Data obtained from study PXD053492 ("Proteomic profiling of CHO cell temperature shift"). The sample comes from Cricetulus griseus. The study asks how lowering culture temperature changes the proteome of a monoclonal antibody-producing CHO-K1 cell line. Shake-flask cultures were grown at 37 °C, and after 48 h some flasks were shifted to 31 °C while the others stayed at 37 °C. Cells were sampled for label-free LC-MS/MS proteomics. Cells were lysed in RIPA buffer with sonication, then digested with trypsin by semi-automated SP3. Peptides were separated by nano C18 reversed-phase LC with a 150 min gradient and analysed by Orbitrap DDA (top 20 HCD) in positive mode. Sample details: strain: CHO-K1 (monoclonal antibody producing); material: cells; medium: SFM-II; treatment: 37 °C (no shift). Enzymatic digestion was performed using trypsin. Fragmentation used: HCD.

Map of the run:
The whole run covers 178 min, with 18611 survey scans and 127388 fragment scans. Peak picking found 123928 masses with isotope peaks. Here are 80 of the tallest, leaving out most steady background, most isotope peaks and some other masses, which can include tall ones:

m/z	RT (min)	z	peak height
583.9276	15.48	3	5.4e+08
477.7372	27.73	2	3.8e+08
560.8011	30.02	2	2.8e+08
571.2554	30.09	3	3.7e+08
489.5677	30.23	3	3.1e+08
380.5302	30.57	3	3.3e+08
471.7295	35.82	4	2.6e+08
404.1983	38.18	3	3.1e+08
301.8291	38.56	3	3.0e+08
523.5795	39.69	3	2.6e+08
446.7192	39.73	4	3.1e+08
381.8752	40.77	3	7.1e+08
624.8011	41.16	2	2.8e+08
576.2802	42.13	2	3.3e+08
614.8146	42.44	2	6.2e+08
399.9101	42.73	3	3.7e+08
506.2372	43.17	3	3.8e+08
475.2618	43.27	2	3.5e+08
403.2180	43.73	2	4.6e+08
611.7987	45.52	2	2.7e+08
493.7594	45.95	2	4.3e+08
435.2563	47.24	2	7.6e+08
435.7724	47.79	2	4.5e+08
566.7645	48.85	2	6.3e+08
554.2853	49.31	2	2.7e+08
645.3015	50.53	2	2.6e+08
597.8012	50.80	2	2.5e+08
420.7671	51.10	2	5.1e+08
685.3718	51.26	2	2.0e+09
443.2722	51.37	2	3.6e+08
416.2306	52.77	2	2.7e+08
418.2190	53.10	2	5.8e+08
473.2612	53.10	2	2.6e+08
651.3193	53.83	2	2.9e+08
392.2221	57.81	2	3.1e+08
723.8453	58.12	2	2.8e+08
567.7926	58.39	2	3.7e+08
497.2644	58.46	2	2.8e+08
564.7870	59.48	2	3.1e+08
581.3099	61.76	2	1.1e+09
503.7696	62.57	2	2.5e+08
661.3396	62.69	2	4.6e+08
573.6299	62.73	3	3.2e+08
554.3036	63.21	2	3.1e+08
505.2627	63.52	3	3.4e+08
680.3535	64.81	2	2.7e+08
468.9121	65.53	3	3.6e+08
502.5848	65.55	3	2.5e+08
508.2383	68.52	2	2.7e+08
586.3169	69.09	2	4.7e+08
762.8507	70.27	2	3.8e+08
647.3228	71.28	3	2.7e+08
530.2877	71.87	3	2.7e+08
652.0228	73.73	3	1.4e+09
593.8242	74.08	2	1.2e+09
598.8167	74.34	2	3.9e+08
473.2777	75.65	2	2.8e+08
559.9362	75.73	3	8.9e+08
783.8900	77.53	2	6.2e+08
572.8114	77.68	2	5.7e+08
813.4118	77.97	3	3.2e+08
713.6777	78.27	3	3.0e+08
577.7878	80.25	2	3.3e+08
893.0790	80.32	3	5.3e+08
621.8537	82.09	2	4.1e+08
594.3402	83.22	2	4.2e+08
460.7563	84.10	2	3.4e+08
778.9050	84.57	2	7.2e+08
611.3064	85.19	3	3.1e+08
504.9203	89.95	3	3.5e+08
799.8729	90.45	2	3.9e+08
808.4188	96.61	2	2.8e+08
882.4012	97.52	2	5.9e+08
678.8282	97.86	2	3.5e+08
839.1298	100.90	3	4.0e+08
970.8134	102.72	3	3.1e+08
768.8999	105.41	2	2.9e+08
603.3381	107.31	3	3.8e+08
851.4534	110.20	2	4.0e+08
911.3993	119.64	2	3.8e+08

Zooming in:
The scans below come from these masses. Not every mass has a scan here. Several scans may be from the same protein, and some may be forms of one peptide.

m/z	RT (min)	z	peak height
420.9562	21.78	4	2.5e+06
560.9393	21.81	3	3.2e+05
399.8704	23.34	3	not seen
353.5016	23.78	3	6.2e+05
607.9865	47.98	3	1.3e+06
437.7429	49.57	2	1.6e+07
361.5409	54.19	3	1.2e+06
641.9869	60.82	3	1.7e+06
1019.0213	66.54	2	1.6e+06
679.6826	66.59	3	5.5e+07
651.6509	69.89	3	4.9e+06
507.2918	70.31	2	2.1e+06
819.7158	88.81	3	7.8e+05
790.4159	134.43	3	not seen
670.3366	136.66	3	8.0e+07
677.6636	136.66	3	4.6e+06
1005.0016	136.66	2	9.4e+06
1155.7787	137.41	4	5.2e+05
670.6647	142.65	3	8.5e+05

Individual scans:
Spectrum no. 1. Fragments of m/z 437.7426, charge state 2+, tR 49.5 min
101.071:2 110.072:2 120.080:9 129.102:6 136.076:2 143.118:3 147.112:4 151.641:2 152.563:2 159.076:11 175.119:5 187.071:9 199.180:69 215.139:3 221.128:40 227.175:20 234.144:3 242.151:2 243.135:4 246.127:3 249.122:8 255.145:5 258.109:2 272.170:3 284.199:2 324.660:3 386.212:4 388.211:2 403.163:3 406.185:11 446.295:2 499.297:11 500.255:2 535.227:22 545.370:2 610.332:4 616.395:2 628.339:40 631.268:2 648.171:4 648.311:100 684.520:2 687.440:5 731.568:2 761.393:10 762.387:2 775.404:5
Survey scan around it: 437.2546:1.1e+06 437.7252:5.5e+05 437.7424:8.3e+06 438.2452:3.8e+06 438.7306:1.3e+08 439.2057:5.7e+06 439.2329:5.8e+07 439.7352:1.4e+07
Proposed peptides:
  LILEC[+57.0215]AR [low, 45%]
  LLLEC[+57.0215]AR [low, 45%]
From: Transketolase (Tkt, G3GUU5)
Peak identities (first sequence): 648.311: y5, 199.180: a2, 535.227: y4, 227.175: b2, 406.185: y3, 761.393: y6, 175.119: y1, 243.135: int(LE), 215.139: int(LE-CO), 403.163: int(LEC[+57.0215]), 324.660: y5++
Apparently also in the isolation window: TFEINPR (2+), giving 249.122: b2, 272.170: y2, 386.212: y3, 499.297: y4, 628.339: y5, 775.404: y6

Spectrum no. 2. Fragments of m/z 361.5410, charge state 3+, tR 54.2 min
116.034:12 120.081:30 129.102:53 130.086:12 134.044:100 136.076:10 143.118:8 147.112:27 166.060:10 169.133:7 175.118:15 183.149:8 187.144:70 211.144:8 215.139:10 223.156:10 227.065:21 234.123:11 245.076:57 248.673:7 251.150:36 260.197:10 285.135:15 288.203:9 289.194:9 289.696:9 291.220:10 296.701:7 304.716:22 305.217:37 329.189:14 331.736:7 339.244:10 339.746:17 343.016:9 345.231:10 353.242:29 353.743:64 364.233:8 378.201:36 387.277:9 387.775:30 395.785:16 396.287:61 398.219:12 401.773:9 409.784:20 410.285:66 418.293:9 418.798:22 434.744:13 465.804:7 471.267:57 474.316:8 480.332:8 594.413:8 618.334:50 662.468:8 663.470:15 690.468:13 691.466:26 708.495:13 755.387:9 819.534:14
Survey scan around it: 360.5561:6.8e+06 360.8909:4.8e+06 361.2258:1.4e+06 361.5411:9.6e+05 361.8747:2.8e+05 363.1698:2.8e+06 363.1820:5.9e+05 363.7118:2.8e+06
Proposed peptides:
  TILHFPQAR [high, 99%]
From: Nucleolar pre-ribosomal-associated protein 1 isoform X2 (Urb1, A0A9J7GZC6)
Peak identities: 187.144: a2, 471.267: y4, 618.334: y5, 378.201: y6++, 120.081: F immonium, 175.118: y1, 434.744: y7++, 398.219: int(LHF), 215.139: b2, 755.387: y6, 364.233: int(ILH)

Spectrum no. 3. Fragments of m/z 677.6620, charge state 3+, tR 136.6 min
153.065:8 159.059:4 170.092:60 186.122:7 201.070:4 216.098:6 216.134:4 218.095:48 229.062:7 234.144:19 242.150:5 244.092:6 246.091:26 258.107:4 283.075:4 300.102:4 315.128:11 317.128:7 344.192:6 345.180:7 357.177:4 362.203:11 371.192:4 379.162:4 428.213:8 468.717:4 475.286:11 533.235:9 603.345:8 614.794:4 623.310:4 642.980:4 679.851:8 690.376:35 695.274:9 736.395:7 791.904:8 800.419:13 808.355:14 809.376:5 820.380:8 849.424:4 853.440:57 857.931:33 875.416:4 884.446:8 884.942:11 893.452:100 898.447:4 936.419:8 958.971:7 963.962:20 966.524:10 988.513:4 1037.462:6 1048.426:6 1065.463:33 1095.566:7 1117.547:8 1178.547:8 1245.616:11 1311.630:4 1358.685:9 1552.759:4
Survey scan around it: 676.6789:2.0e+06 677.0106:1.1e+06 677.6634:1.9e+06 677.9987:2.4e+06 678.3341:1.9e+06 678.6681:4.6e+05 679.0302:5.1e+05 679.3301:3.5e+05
Proposed peptides:
  NMADQIIQEIYSQIQSK plus a sodium ion in place of a proton (+21.982 Da), site not determined [fairly high, 90%]
From: Transketolase (Tkt, G3GUU5)
Peak identities: 893.452: y15++, 853.440: y7, 218.095: a2, 690.376: y6, 857.931: y14++, 1065.463: b9, 246.091: b2, 234.144: y2, 800.419: y13++, 315.128: int(ADQ), 362.203: y3, 884.942: y15-NH3++, 475.286: y4, 1245.616: y10, 966.524: y8, 1358.685: y11, 679.851: y11++, 603.345: y5, 1178.547: b10, 428.213: int(ADQI), 791.904: y13-NH3++, 884.446: y15-H2O++, 1117.547: y9, 229.062: b2-NH3, 958.971: y16++, 736.395: y12++, 317.128: b3, 345.180: y3-NH3, 1037.462: a9, 244.092: int(DQ), 1048.426: b9-NH3, 344.192: y3-H2O, 216.098: int(SQ), 242.150: int(QI), 849.424: y14-NH3++, 379.162: int(YSQ), 357.177: int(DQI), 623.310: y10++, 300.102: b3-NH3, 614.794: y10-NH3++, 216.134: y2-H2O

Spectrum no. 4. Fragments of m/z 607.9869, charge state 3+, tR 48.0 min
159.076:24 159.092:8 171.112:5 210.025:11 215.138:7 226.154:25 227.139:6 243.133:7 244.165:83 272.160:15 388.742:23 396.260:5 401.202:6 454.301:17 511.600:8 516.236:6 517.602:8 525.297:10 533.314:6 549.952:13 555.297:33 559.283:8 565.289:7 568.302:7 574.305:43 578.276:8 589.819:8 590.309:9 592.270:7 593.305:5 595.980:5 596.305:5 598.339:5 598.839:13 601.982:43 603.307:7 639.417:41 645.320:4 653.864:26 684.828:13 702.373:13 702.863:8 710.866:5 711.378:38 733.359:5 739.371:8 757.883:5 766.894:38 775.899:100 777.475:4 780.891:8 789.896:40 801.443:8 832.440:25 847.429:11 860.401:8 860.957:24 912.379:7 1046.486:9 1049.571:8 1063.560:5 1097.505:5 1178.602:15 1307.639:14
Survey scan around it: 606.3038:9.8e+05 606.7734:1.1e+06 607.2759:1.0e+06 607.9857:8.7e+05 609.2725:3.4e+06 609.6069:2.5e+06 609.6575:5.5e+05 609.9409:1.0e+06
Proposed peptides:
  TGIEDKESWHGKPLPK [high, 99%]
From: Transketolase (Tkt, G3GUU5)
Peak identities: 775.899: y13++, 244.165: y2, 574.305: y15+++, 601.982: precursor-H2O+++, 639.417: y6, 789.896: b14++, 711.378: y12++, 766.894: y13-H2O++, 555.297: y14+++, 653.864: y11++, 226.154: y2-H2O, 832.440: y14++, 159.076: b2, 860.957: y15++, 388.742: y7++, 454.301: y4, 272.160: b3, 684.828: b12++, 702.373: y12-H2O++, 525.297: y9++, 589.819: y10++, 702.863: y12-NH3++, 517.602: y13+++, 780.891: b14-H2O++, 159.092: W immonium, 860.401: b8, 592.270: b10++, 243.133: int(IE), 215.138: int(IE-CO), 401.202: b4, 227.139: y2-NH3, 396.260: int(GKPL), 171.112: int(GI), 733.359: b13++

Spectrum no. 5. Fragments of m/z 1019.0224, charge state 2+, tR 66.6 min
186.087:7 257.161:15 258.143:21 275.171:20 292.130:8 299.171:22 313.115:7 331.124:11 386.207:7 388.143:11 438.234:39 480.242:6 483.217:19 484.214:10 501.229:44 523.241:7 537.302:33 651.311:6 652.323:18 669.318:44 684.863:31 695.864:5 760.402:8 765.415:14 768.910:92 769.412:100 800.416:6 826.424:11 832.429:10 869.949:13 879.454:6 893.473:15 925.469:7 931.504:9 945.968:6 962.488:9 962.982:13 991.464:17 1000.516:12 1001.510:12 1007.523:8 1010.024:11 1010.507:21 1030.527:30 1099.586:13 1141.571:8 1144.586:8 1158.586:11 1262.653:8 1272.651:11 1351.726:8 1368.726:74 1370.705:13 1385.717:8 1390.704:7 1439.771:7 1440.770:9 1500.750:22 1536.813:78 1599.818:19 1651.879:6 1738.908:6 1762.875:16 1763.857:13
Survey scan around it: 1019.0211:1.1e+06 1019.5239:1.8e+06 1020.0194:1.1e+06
Proposed peptides:
  LGQSDPAPLQHQLDVYQK [high, 99%]
From: Transketolase (Tkt, G3GUU5)
Peak identities: 769.412: y13++ isotope, 768.910: y13++, 1536.813: y13, 1368.726: y11, 501.229: b5, 669.318: b7, 438.234: y3, 537.302: y4, 684.863: y11++, 1030.527: y8, 1500.750: b14, 299.171: b3, 258.143: y2-NH3, 1010.507: precursor-NH3++, 275.171: y2, 483.217: b5-H2O, 1599.818: b15, 652.323: y5, 1762.875: b16, 893.473: y7, 257.161: y2-H2O, 765.415: y6, 869.949: y15++, 962.982: y17++ isotope, 331.124: int(QSD), 1272.651: b12, 826.424: y14++, 1010.024: precursor-H2O++, 1158.586: y9, 388.143: int(GQSD), 962.488: y17++, 1440.770: y12 isotope, 292.130: int(YQ), 1007.523: b10, 1141.571: y9-NH3, 1385.717: b13, 760.402: y13-NH3++, 1144.586: b11, 186.087: int(GQ), 1439.771: y12, 925.469: y16-NH3++, 313.115: int(QSD-H2O), 386.207: b4, 800.416: b15++, 879.454: b9, 651.311: b7-H2O, 945.968: b17++

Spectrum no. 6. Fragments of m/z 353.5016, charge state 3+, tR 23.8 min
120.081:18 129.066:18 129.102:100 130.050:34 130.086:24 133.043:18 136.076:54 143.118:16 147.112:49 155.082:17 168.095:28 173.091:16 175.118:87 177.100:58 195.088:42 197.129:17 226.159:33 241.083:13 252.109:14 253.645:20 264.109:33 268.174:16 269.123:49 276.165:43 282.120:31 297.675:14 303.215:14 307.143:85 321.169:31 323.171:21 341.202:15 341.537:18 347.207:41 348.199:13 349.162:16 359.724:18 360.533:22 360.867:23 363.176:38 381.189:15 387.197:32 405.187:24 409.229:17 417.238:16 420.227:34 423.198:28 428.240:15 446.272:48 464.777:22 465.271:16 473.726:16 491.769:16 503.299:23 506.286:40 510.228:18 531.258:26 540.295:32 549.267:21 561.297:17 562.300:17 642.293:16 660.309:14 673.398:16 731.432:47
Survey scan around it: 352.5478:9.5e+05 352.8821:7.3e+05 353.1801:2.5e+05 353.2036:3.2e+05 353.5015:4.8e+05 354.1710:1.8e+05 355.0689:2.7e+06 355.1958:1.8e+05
Proposed peptides:
  GHSVEELC[+57.0215]K [high, 99%]
From: Transketolase (Tkt, G3GUU5)
Peak identities: 129.102: y1-H2O, 307.143: y2, 147.112: y1, 195.088: b2, 363.176: b4-H2O, 420.227: y3, 264.109: b3-H2O, 282.120: b3, 531.258: y4-H2O, 130.086: y1-NH3, 549.267: y4, 510.228: b5, 133.043: C(cam) immonium, 381.189: b4

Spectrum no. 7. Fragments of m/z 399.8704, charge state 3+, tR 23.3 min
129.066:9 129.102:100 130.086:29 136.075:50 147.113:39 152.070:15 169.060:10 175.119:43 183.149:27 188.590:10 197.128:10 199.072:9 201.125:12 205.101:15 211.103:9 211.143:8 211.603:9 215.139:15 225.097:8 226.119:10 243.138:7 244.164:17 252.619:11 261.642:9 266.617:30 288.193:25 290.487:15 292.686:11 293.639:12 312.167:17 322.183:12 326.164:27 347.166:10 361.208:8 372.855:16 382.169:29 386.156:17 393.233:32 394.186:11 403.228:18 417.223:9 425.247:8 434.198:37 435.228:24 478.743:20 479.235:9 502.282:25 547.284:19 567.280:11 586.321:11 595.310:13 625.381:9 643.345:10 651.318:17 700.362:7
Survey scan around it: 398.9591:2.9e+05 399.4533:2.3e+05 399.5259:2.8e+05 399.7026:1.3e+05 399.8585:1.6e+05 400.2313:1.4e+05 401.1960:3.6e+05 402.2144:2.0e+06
Proposed peptides:
  HRDLELSGDR [high, 99%]
From: Homocysteine-responsive endoplasmic reticulum-resident ubiquitin-like domain member 1 protein (I79_010475, G3HIK3)
Peak identities: 175.119: y1, 434.198: y4, 326.164: b5++, 547.284: y5, 651.318: b5, 205.101: b3++, 347.166: y3, 261.642: b4++

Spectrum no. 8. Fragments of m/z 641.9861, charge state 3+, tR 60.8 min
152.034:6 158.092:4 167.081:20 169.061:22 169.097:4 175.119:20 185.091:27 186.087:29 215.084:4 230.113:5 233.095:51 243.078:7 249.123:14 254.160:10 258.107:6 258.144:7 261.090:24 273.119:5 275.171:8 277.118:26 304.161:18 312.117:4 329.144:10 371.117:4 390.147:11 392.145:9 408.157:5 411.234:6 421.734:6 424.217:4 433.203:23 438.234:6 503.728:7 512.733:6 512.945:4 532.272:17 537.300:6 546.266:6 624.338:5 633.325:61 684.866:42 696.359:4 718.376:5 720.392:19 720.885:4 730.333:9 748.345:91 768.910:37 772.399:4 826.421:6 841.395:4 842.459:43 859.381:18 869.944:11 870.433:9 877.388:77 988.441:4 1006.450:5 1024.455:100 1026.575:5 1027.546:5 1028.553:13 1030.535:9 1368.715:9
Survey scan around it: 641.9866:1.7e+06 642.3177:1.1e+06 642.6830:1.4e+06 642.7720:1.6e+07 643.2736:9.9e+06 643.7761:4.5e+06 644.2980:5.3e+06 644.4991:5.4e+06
Against scan 5, this peptide measures about 113.09 Da lighter. Shared peaks include that scan's y3, y4, y8, y11, y11++, y13++, y14++ and y15++. Shifted by that mass: scan 5's b4 to 273.119 (b3 here).
Proposed peptides:
  GQSDPAPLQHQLDVYQK [high, 99%]
From: Transketolase (Tkt, G3GUU5)
Peak identities: 684.866: y11++, 768.910: y13++, 186.087: b2, 169.061: b2-NH3, 720.392: y12++, 869.944: y15++, 1030.535: y8, 1368.715: y11, 275.171: y2, 258.144: y2-NH3, 438.234: y3, 826.421: y14++, 537.300: y4, 273.119: b3, 158.092: a2, 371.117: b4-NH3

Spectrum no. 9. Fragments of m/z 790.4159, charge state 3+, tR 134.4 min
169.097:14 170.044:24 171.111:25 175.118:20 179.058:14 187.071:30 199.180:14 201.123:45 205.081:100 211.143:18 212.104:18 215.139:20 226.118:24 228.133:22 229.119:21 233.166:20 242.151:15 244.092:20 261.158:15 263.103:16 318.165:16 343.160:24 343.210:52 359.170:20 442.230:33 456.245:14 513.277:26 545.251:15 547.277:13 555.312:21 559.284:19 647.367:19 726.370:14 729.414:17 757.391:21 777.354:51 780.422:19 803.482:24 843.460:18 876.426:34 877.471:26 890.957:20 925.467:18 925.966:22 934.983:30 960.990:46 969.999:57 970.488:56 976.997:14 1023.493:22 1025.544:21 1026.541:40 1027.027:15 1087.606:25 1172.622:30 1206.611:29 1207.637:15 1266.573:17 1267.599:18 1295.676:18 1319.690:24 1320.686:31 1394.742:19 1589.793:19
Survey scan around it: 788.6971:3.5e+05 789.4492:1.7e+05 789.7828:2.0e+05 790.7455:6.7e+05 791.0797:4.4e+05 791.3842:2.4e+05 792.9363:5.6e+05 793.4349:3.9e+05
Proposed peptides:
  VQDVIPQPLLDQFVSMTDPAR [fairly high, 90%]
From: Serine/threonine-protein phosphatase 4 regulatory subunit 1 isoform X4 (LOC100773668, A0A9J7G3W9)
Peak identities: 343.210: y3, 777.354: y7, 876.426: y8, 442.230: b4, 877.471: b8, 343.160: b3, 228.133: b2, 1023.493: y9, 757.391: y20+++, 555.312: b5, 175.118: y1, 780.422: b7, 559.284: y5, 1589.793: y14, 1266.573: y11, 456.245: int(QDVI)

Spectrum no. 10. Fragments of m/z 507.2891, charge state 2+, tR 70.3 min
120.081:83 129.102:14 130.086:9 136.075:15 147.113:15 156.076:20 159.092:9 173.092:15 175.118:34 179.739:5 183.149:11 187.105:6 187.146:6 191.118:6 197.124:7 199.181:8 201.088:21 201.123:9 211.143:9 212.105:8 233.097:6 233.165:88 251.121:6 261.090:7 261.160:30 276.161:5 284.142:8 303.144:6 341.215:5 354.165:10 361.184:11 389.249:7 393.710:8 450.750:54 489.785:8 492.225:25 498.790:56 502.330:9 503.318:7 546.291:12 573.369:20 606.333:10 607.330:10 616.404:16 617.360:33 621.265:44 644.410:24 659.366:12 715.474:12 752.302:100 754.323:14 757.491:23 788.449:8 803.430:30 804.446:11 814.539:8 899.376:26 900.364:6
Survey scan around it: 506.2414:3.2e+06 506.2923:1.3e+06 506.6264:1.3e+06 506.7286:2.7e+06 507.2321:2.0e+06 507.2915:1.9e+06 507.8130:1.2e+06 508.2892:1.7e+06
Proposed peptides: no confident match

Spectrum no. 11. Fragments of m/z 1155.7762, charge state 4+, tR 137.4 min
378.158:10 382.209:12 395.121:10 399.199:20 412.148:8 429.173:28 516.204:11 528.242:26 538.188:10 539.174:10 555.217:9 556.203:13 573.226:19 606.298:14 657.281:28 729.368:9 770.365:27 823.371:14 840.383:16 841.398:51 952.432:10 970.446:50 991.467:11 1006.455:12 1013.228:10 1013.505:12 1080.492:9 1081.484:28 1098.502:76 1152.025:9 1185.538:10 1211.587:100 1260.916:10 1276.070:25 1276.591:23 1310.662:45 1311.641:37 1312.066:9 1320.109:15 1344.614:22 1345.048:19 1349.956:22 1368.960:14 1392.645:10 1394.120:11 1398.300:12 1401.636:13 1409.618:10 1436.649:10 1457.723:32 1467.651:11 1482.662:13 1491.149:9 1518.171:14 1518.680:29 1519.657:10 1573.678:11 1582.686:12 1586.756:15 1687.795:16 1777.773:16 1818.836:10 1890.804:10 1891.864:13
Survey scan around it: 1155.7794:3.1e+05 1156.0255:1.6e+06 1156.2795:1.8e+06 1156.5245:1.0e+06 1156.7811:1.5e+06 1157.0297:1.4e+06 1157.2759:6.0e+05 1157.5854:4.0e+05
Proposed peptides:
  ANQDSGPGLNLEEFIAFEHPEEVDYMTEFVIQEALEEHDK [high, 99%]
From: Reticulocalbin-2 (Rcn2, A0A8C2MB73)
Peak identities: 1211.587: y10, 1098.502: y9, 841.398: y7, 970.446: y8, 1310.662: y11, 1457.723: y12, 1518.680: y25++ isotope, 1081.484: y9-NH3, 657.281: y5, 429.173: b4, 770.365: y6, 528.242: y4, 1276.070: y21++, 1349.956: y34+++, 1344.614: y22++, 399.199: y3, 573.226: b6, 840.383: b9, 1687.795: y14, 1320.109: b24++, 1586.756: y13, 1518.171: y25++, 606.298: y10++, 1368.960: y35+++, 823.371: b9-NH3, 556.203: b6-NH3, 1401.636: b25++, 1482.662: y24++, 382.209: int(PGLN), 516.204: b5, 991.467: y16++, 1573.678: b28-NH3++, 1260.916: y31+++, 952.432: y8-H2O, 1818.836: y15, 1392.645: b25-H2O++, 729.368: y12++, 1080.492: y9-H2O, 555.217: b6-H2O, 412.148: b4-NH3

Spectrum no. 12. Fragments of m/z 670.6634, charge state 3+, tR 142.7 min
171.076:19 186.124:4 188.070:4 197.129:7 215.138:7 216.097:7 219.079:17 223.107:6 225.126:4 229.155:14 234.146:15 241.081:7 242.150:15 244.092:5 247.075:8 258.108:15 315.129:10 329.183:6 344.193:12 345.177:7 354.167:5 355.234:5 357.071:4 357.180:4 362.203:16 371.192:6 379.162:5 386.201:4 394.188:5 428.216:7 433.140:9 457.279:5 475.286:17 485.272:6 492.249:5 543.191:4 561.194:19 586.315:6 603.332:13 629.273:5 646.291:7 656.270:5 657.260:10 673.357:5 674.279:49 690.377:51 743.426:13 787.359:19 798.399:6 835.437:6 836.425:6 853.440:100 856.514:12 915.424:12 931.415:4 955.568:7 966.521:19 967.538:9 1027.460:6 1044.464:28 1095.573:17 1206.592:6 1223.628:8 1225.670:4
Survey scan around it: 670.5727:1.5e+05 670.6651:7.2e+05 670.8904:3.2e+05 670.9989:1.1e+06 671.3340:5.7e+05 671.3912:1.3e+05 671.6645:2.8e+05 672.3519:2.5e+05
Relative to scan 3, this peptide measures about 21.00 Da lighter. Recurring here: that scan's y2, y3, y4, y6, y7 and y8. Shifted by that mass: scan 3's b9 to 1044.464.
Proposed peptides:
  N[+0.9840]MADQIIQEIYSQIQSK [high, 98%]
From: Transketolase (Tkt, G3GUU5)
Peak identities: 853.440: y7, 690.377: y6, 674.279: b6, 1044.464: b9, 966.521: y8, 561.194: b5, 787.359: b7, 1095.573: y9, 219.079: a2, 475.286: y4, 362.203: y3, 242.150: int(QI), 258.108: int(QE), 234.146: y2, 344.193: y3-H2O, 915.424: b8, 315.129: int(ADQ), 657.260: b6-NH3, 433.140: b4, 247.075: b2, 1223.628: y10, 428.216: int(ADQI), 216.097: int(SQ), 345.177: y3-NH3, 586.315: y5-NH3, 371.192: int(IQE), 836.425: y7-NH3, 329.183: int(SQI), 835.437: y7-H2O, 1206.592: y10-NH3, 673.357: y6-NH3, 244.092: int(DQ), 457.279: y4-H2O, 379.162: int(YSQ), 656.270: b6-H2O, 355.234: int(QII), 543.191: b5-H2O

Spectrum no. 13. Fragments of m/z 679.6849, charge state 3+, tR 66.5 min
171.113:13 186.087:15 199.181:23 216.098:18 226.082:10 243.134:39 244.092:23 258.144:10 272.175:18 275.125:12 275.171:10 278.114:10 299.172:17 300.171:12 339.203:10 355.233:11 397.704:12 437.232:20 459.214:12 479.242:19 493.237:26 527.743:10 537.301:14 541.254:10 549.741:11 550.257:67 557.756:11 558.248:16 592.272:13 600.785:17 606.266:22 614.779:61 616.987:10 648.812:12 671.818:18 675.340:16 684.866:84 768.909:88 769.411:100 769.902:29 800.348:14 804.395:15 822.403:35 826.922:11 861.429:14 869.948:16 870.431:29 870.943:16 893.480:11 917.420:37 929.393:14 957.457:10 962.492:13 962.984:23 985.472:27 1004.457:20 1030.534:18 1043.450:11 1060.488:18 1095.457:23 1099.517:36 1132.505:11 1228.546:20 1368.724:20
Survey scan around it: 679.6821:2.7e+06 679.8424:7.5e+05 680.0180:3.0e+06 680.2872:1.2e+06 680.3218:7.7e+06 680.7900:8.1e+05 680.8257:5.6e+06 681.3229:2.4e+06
The same neutral mass as scan 5, in a different charge state and at about the same time. The peaks in common include that scan's y4, y7, y8, y11, y11++, y13++, y15++ and y17++.
Proposed peptides:
  LGQSDPAPLQHQLDVYQK [high, 99%]
From: Transketolase (Tkt, G3GUU5)
Peak identities: 769.411: y13++ isotope, 768.909: y13++, 684.866: y11++, 1368.724: y11, 1030.534: y8, 299.172: b3, 869.948: y15++, 537.301: y4, 861.429: y15-NH3++, 962.492: y17++, 171.113: b2, 893.480: y7, 275.171: y2, 339.203: int(PLQ), 258.144: y2-NH3

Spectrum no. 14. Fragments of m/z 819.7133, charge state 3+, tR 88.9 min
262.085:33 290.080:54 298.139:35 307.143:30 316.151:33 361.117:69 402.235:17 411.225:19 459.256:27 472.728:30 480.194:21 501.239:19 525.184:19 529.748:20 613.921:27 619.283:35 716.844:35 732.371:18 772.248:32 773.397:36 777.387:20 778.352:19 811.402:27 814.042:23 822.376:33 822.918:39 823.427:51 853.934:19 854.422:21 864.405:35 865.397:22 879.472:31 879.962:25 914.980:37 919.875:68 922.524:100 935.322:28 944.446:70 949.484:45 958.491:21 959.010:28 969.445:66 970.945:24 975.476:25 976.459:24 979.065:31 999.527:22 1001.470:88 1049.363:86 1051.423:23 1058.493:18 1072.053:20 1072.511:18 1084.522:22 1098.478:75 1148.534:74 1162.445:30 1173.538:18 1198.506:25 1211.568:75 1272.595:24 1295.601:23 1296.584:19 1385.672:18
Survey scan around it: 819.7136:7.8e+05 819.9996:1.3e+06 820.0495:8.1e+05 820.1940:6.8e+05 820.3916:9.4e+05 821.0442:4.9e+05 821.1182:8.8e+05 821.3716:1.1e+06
Proposed peptides:
  C[+57.0215]EAFGWHAIIVDGHSVEELC[+57.0215]K [high, 99%]
From: Transketolase (Tkt, G3GUU5)
Peak identities: 1001.470: y8, 361.117: b3, 290.080: b2, 864.405: y7, 298.139: int(SVE-H2O), 262.085: a2, 316.151: int(SVE), 307.143: y2, 975.476: y17++, 1272.595: y11, 814.042: precursor-NH3+++, 1084.522: y19++, 480.194: b8++, 777.387: y6, 529.748: y9++, 853.934: y15++, 501.239: y8++, 1385.672: y12, 1058.493: y9
Apparently also in the isolation window: DMHGDSEYNIM[+15.9949]FGPDIC[+57.0215]GPGTK (3+), giving 402.235: y4, 459.256: y5, 619.283: y6, 732.371: y7, 935.322: b8, 944.446: y9, 1049.363: b9, 1148.534: y11, 1162.445: b10

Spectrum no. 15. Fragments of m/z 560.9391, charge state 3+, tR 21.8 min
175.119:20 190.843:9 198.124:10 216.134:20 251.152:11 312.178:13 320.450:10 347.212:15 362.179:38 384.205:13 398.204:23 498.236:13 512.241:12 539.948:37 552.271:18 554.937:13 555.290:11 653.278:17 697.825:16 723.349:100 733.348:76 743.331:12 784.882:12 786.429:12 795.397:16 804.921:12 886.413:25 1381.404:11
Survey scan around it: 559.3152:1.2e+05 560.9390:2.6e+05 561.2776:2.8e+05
Proposed peptides:
  SKAEELHYPQGEHR [high, 99%]
From: Reticulocalbin-2 (Rcn2, A0A8C2MB73)
Peak identities: 723.349: y6, 733.348: y12++, 362.179: y6++, 886.413: y7, 398.204: b7++, 216.134: b2, 175.119: y1, 697.825: y11++, 795.397: b7, 498.236: y4, 554.937: precursor-H2O+++, 312.178: y2, 512.241: y8++, 251.152: int(LH), 198.124: b2-H2O

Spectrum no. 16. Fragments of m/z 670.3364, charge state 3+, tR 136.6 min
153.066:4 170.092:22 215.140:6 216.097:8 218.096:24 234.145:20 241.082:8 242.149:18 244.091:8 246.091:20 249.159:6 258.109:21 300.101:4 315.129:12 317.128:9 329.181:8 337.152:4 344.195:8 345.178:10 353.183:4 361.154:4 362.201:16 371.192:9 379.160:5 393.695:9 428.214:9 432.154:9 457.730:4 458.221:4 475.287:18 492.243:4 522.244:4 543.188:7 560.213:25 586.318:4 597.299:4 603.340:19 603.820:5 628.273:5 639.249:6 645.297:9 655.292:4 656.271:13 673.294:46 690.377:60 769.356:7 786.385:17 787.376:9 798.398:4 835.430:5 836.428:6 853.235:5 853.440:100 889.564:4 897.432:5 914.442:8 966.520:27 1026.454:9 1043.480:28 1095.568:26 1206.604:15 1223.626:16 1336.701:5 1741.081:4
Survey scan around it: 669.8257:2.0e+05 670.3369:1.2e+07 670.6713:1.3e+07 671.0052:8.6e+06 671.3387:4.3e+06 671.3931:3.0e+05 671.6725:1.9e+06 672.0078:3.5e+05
Relative to scan 12, the neutral mass is about 0.98 Da lighter. The peaks in common include scan 12's y2, y3, y4, y6, y7, y8, y9 and y10. Moved by the same mass: that scan's b2 to 246.091, b4 to 432.154, b5 to 560.213, b6 to 673.294, b7 to 786.385.
Proposed peptides:
  NMADQIIQEIYSQIQSK [high, 99%]
From: Transketolase (Tkt, G3GUU5)
Peak identities: 853.440: y7, 690.377: y6, 673.294: b6, 1043.480: b9, 966.520: y8, 1095.568: y9, 560.213: b5, 218.096: a2, 258.109: int(QE), 234.145: y2, 246.091: b2, 603.340: y5, 475.287: y4, 242.149: int(QI), 786.385: b7, 1223.626: y10, 362.201: y3, 1206.604: y10-NH3, 656.271: b6-NH3, 315.129: int(ADQ), 345.178: y3-NH3, 317.128: b3, 428.214: int(ADQI), 432.154: b4, 371.192: int(IQE), 1026.454: b9-NH3, 645.297: a6, 344.195: y3-H2O, 216.097: int(SQ), 914.442: b8, 329.181: int(SQI), 244.091: int(DQ), 543.188: b5-NH3, 769.356: b7-NH3, 1336.701: y11, 379.160: int(YSQ), 835.430: y7-H2O, 492.243: int(IYSQ), 586.318: y5-NH3, 353.183: int(IQE-H2O), 300.101: b3-NH3, 655.292: b6-H2O

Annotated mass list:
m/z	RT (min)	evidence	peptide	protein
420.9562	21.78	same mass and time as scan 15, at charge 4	SKAEELHYPQGEHR	Rcn2
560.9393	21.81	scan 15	SKAEELHYPQGEHR	Rcn2
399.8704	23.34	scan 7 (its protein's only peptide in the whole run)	HRDLELSGDR	Homocysteine-responsive endoplasmic reticulum-resident ubiquitin-like domain member 1 protein (G3HIK3) (rests on one peptide)
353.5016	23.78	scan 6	GHSVEELC[+57.0215]K	Tkt
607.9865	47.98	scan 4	TGIEDKESWHGKPLPK	Tkt
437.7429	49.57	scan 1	LILEC[+57.0215]AR (I or L uncertain)	Tkt
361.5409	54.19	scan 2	TILHFPQAR	Urb1
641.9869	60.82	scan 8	GQSDPAPLQHQLDVYQK	Tkt
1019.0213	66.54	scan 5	LGQSDPAPLQHQLDVYQK	Tkt
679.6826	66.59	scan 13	LGQSDPAPLQHQLDVYQK	Tkt
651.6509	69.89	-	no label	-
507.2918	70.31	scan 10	no label	-
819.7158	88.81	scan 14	C[+57.0215]EAFGWHAIIVDGHSVEELC[+57.0215]K	Tkt
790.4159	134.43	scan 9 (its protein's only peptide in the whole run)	VQDVIPQPLLDQFVSMTDPAR	Serine/threonine-protein phosphatase 4 regulatory subunit 1 isoform X4 (A0A9J7G3W9) (rests on one peptide)
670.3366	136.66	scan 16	NMADQIIQEIYSQIQSK	Tkt
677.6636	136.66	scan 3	NMADQIIQEIYSQIQSK, carrying a sodium ion in place of a proton (+21.982 Da) at an undetermined site	Tkt
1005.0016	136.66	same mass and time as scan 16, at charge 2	NMADQIIQEIYSQIQSK	Tkt
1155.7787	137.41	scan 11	ANQDSGPGLNLEEFIAFEHPEEVDYMTEFVIQEALEEHDK	Rcn2
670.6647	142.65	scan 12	N[+0.9840]MADQIIQEIYSQIQSK	Tkt

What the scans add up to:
- Scans 1, 3, 4, 5, 6, 8, 12, 13, 14 and 16: 7 peptides of Transketolase (Tkt, G3GUU5). These scans cover residues 187-204, 206-226, 249-281 and 544-550 of its 623 residues.
- Scans 11 and 15: 2 peptides of Reticulocalbin-2 (Rcn2, A0A8C2MB73). These scans cover residues 58-71 and 196-235 of its 352 residues.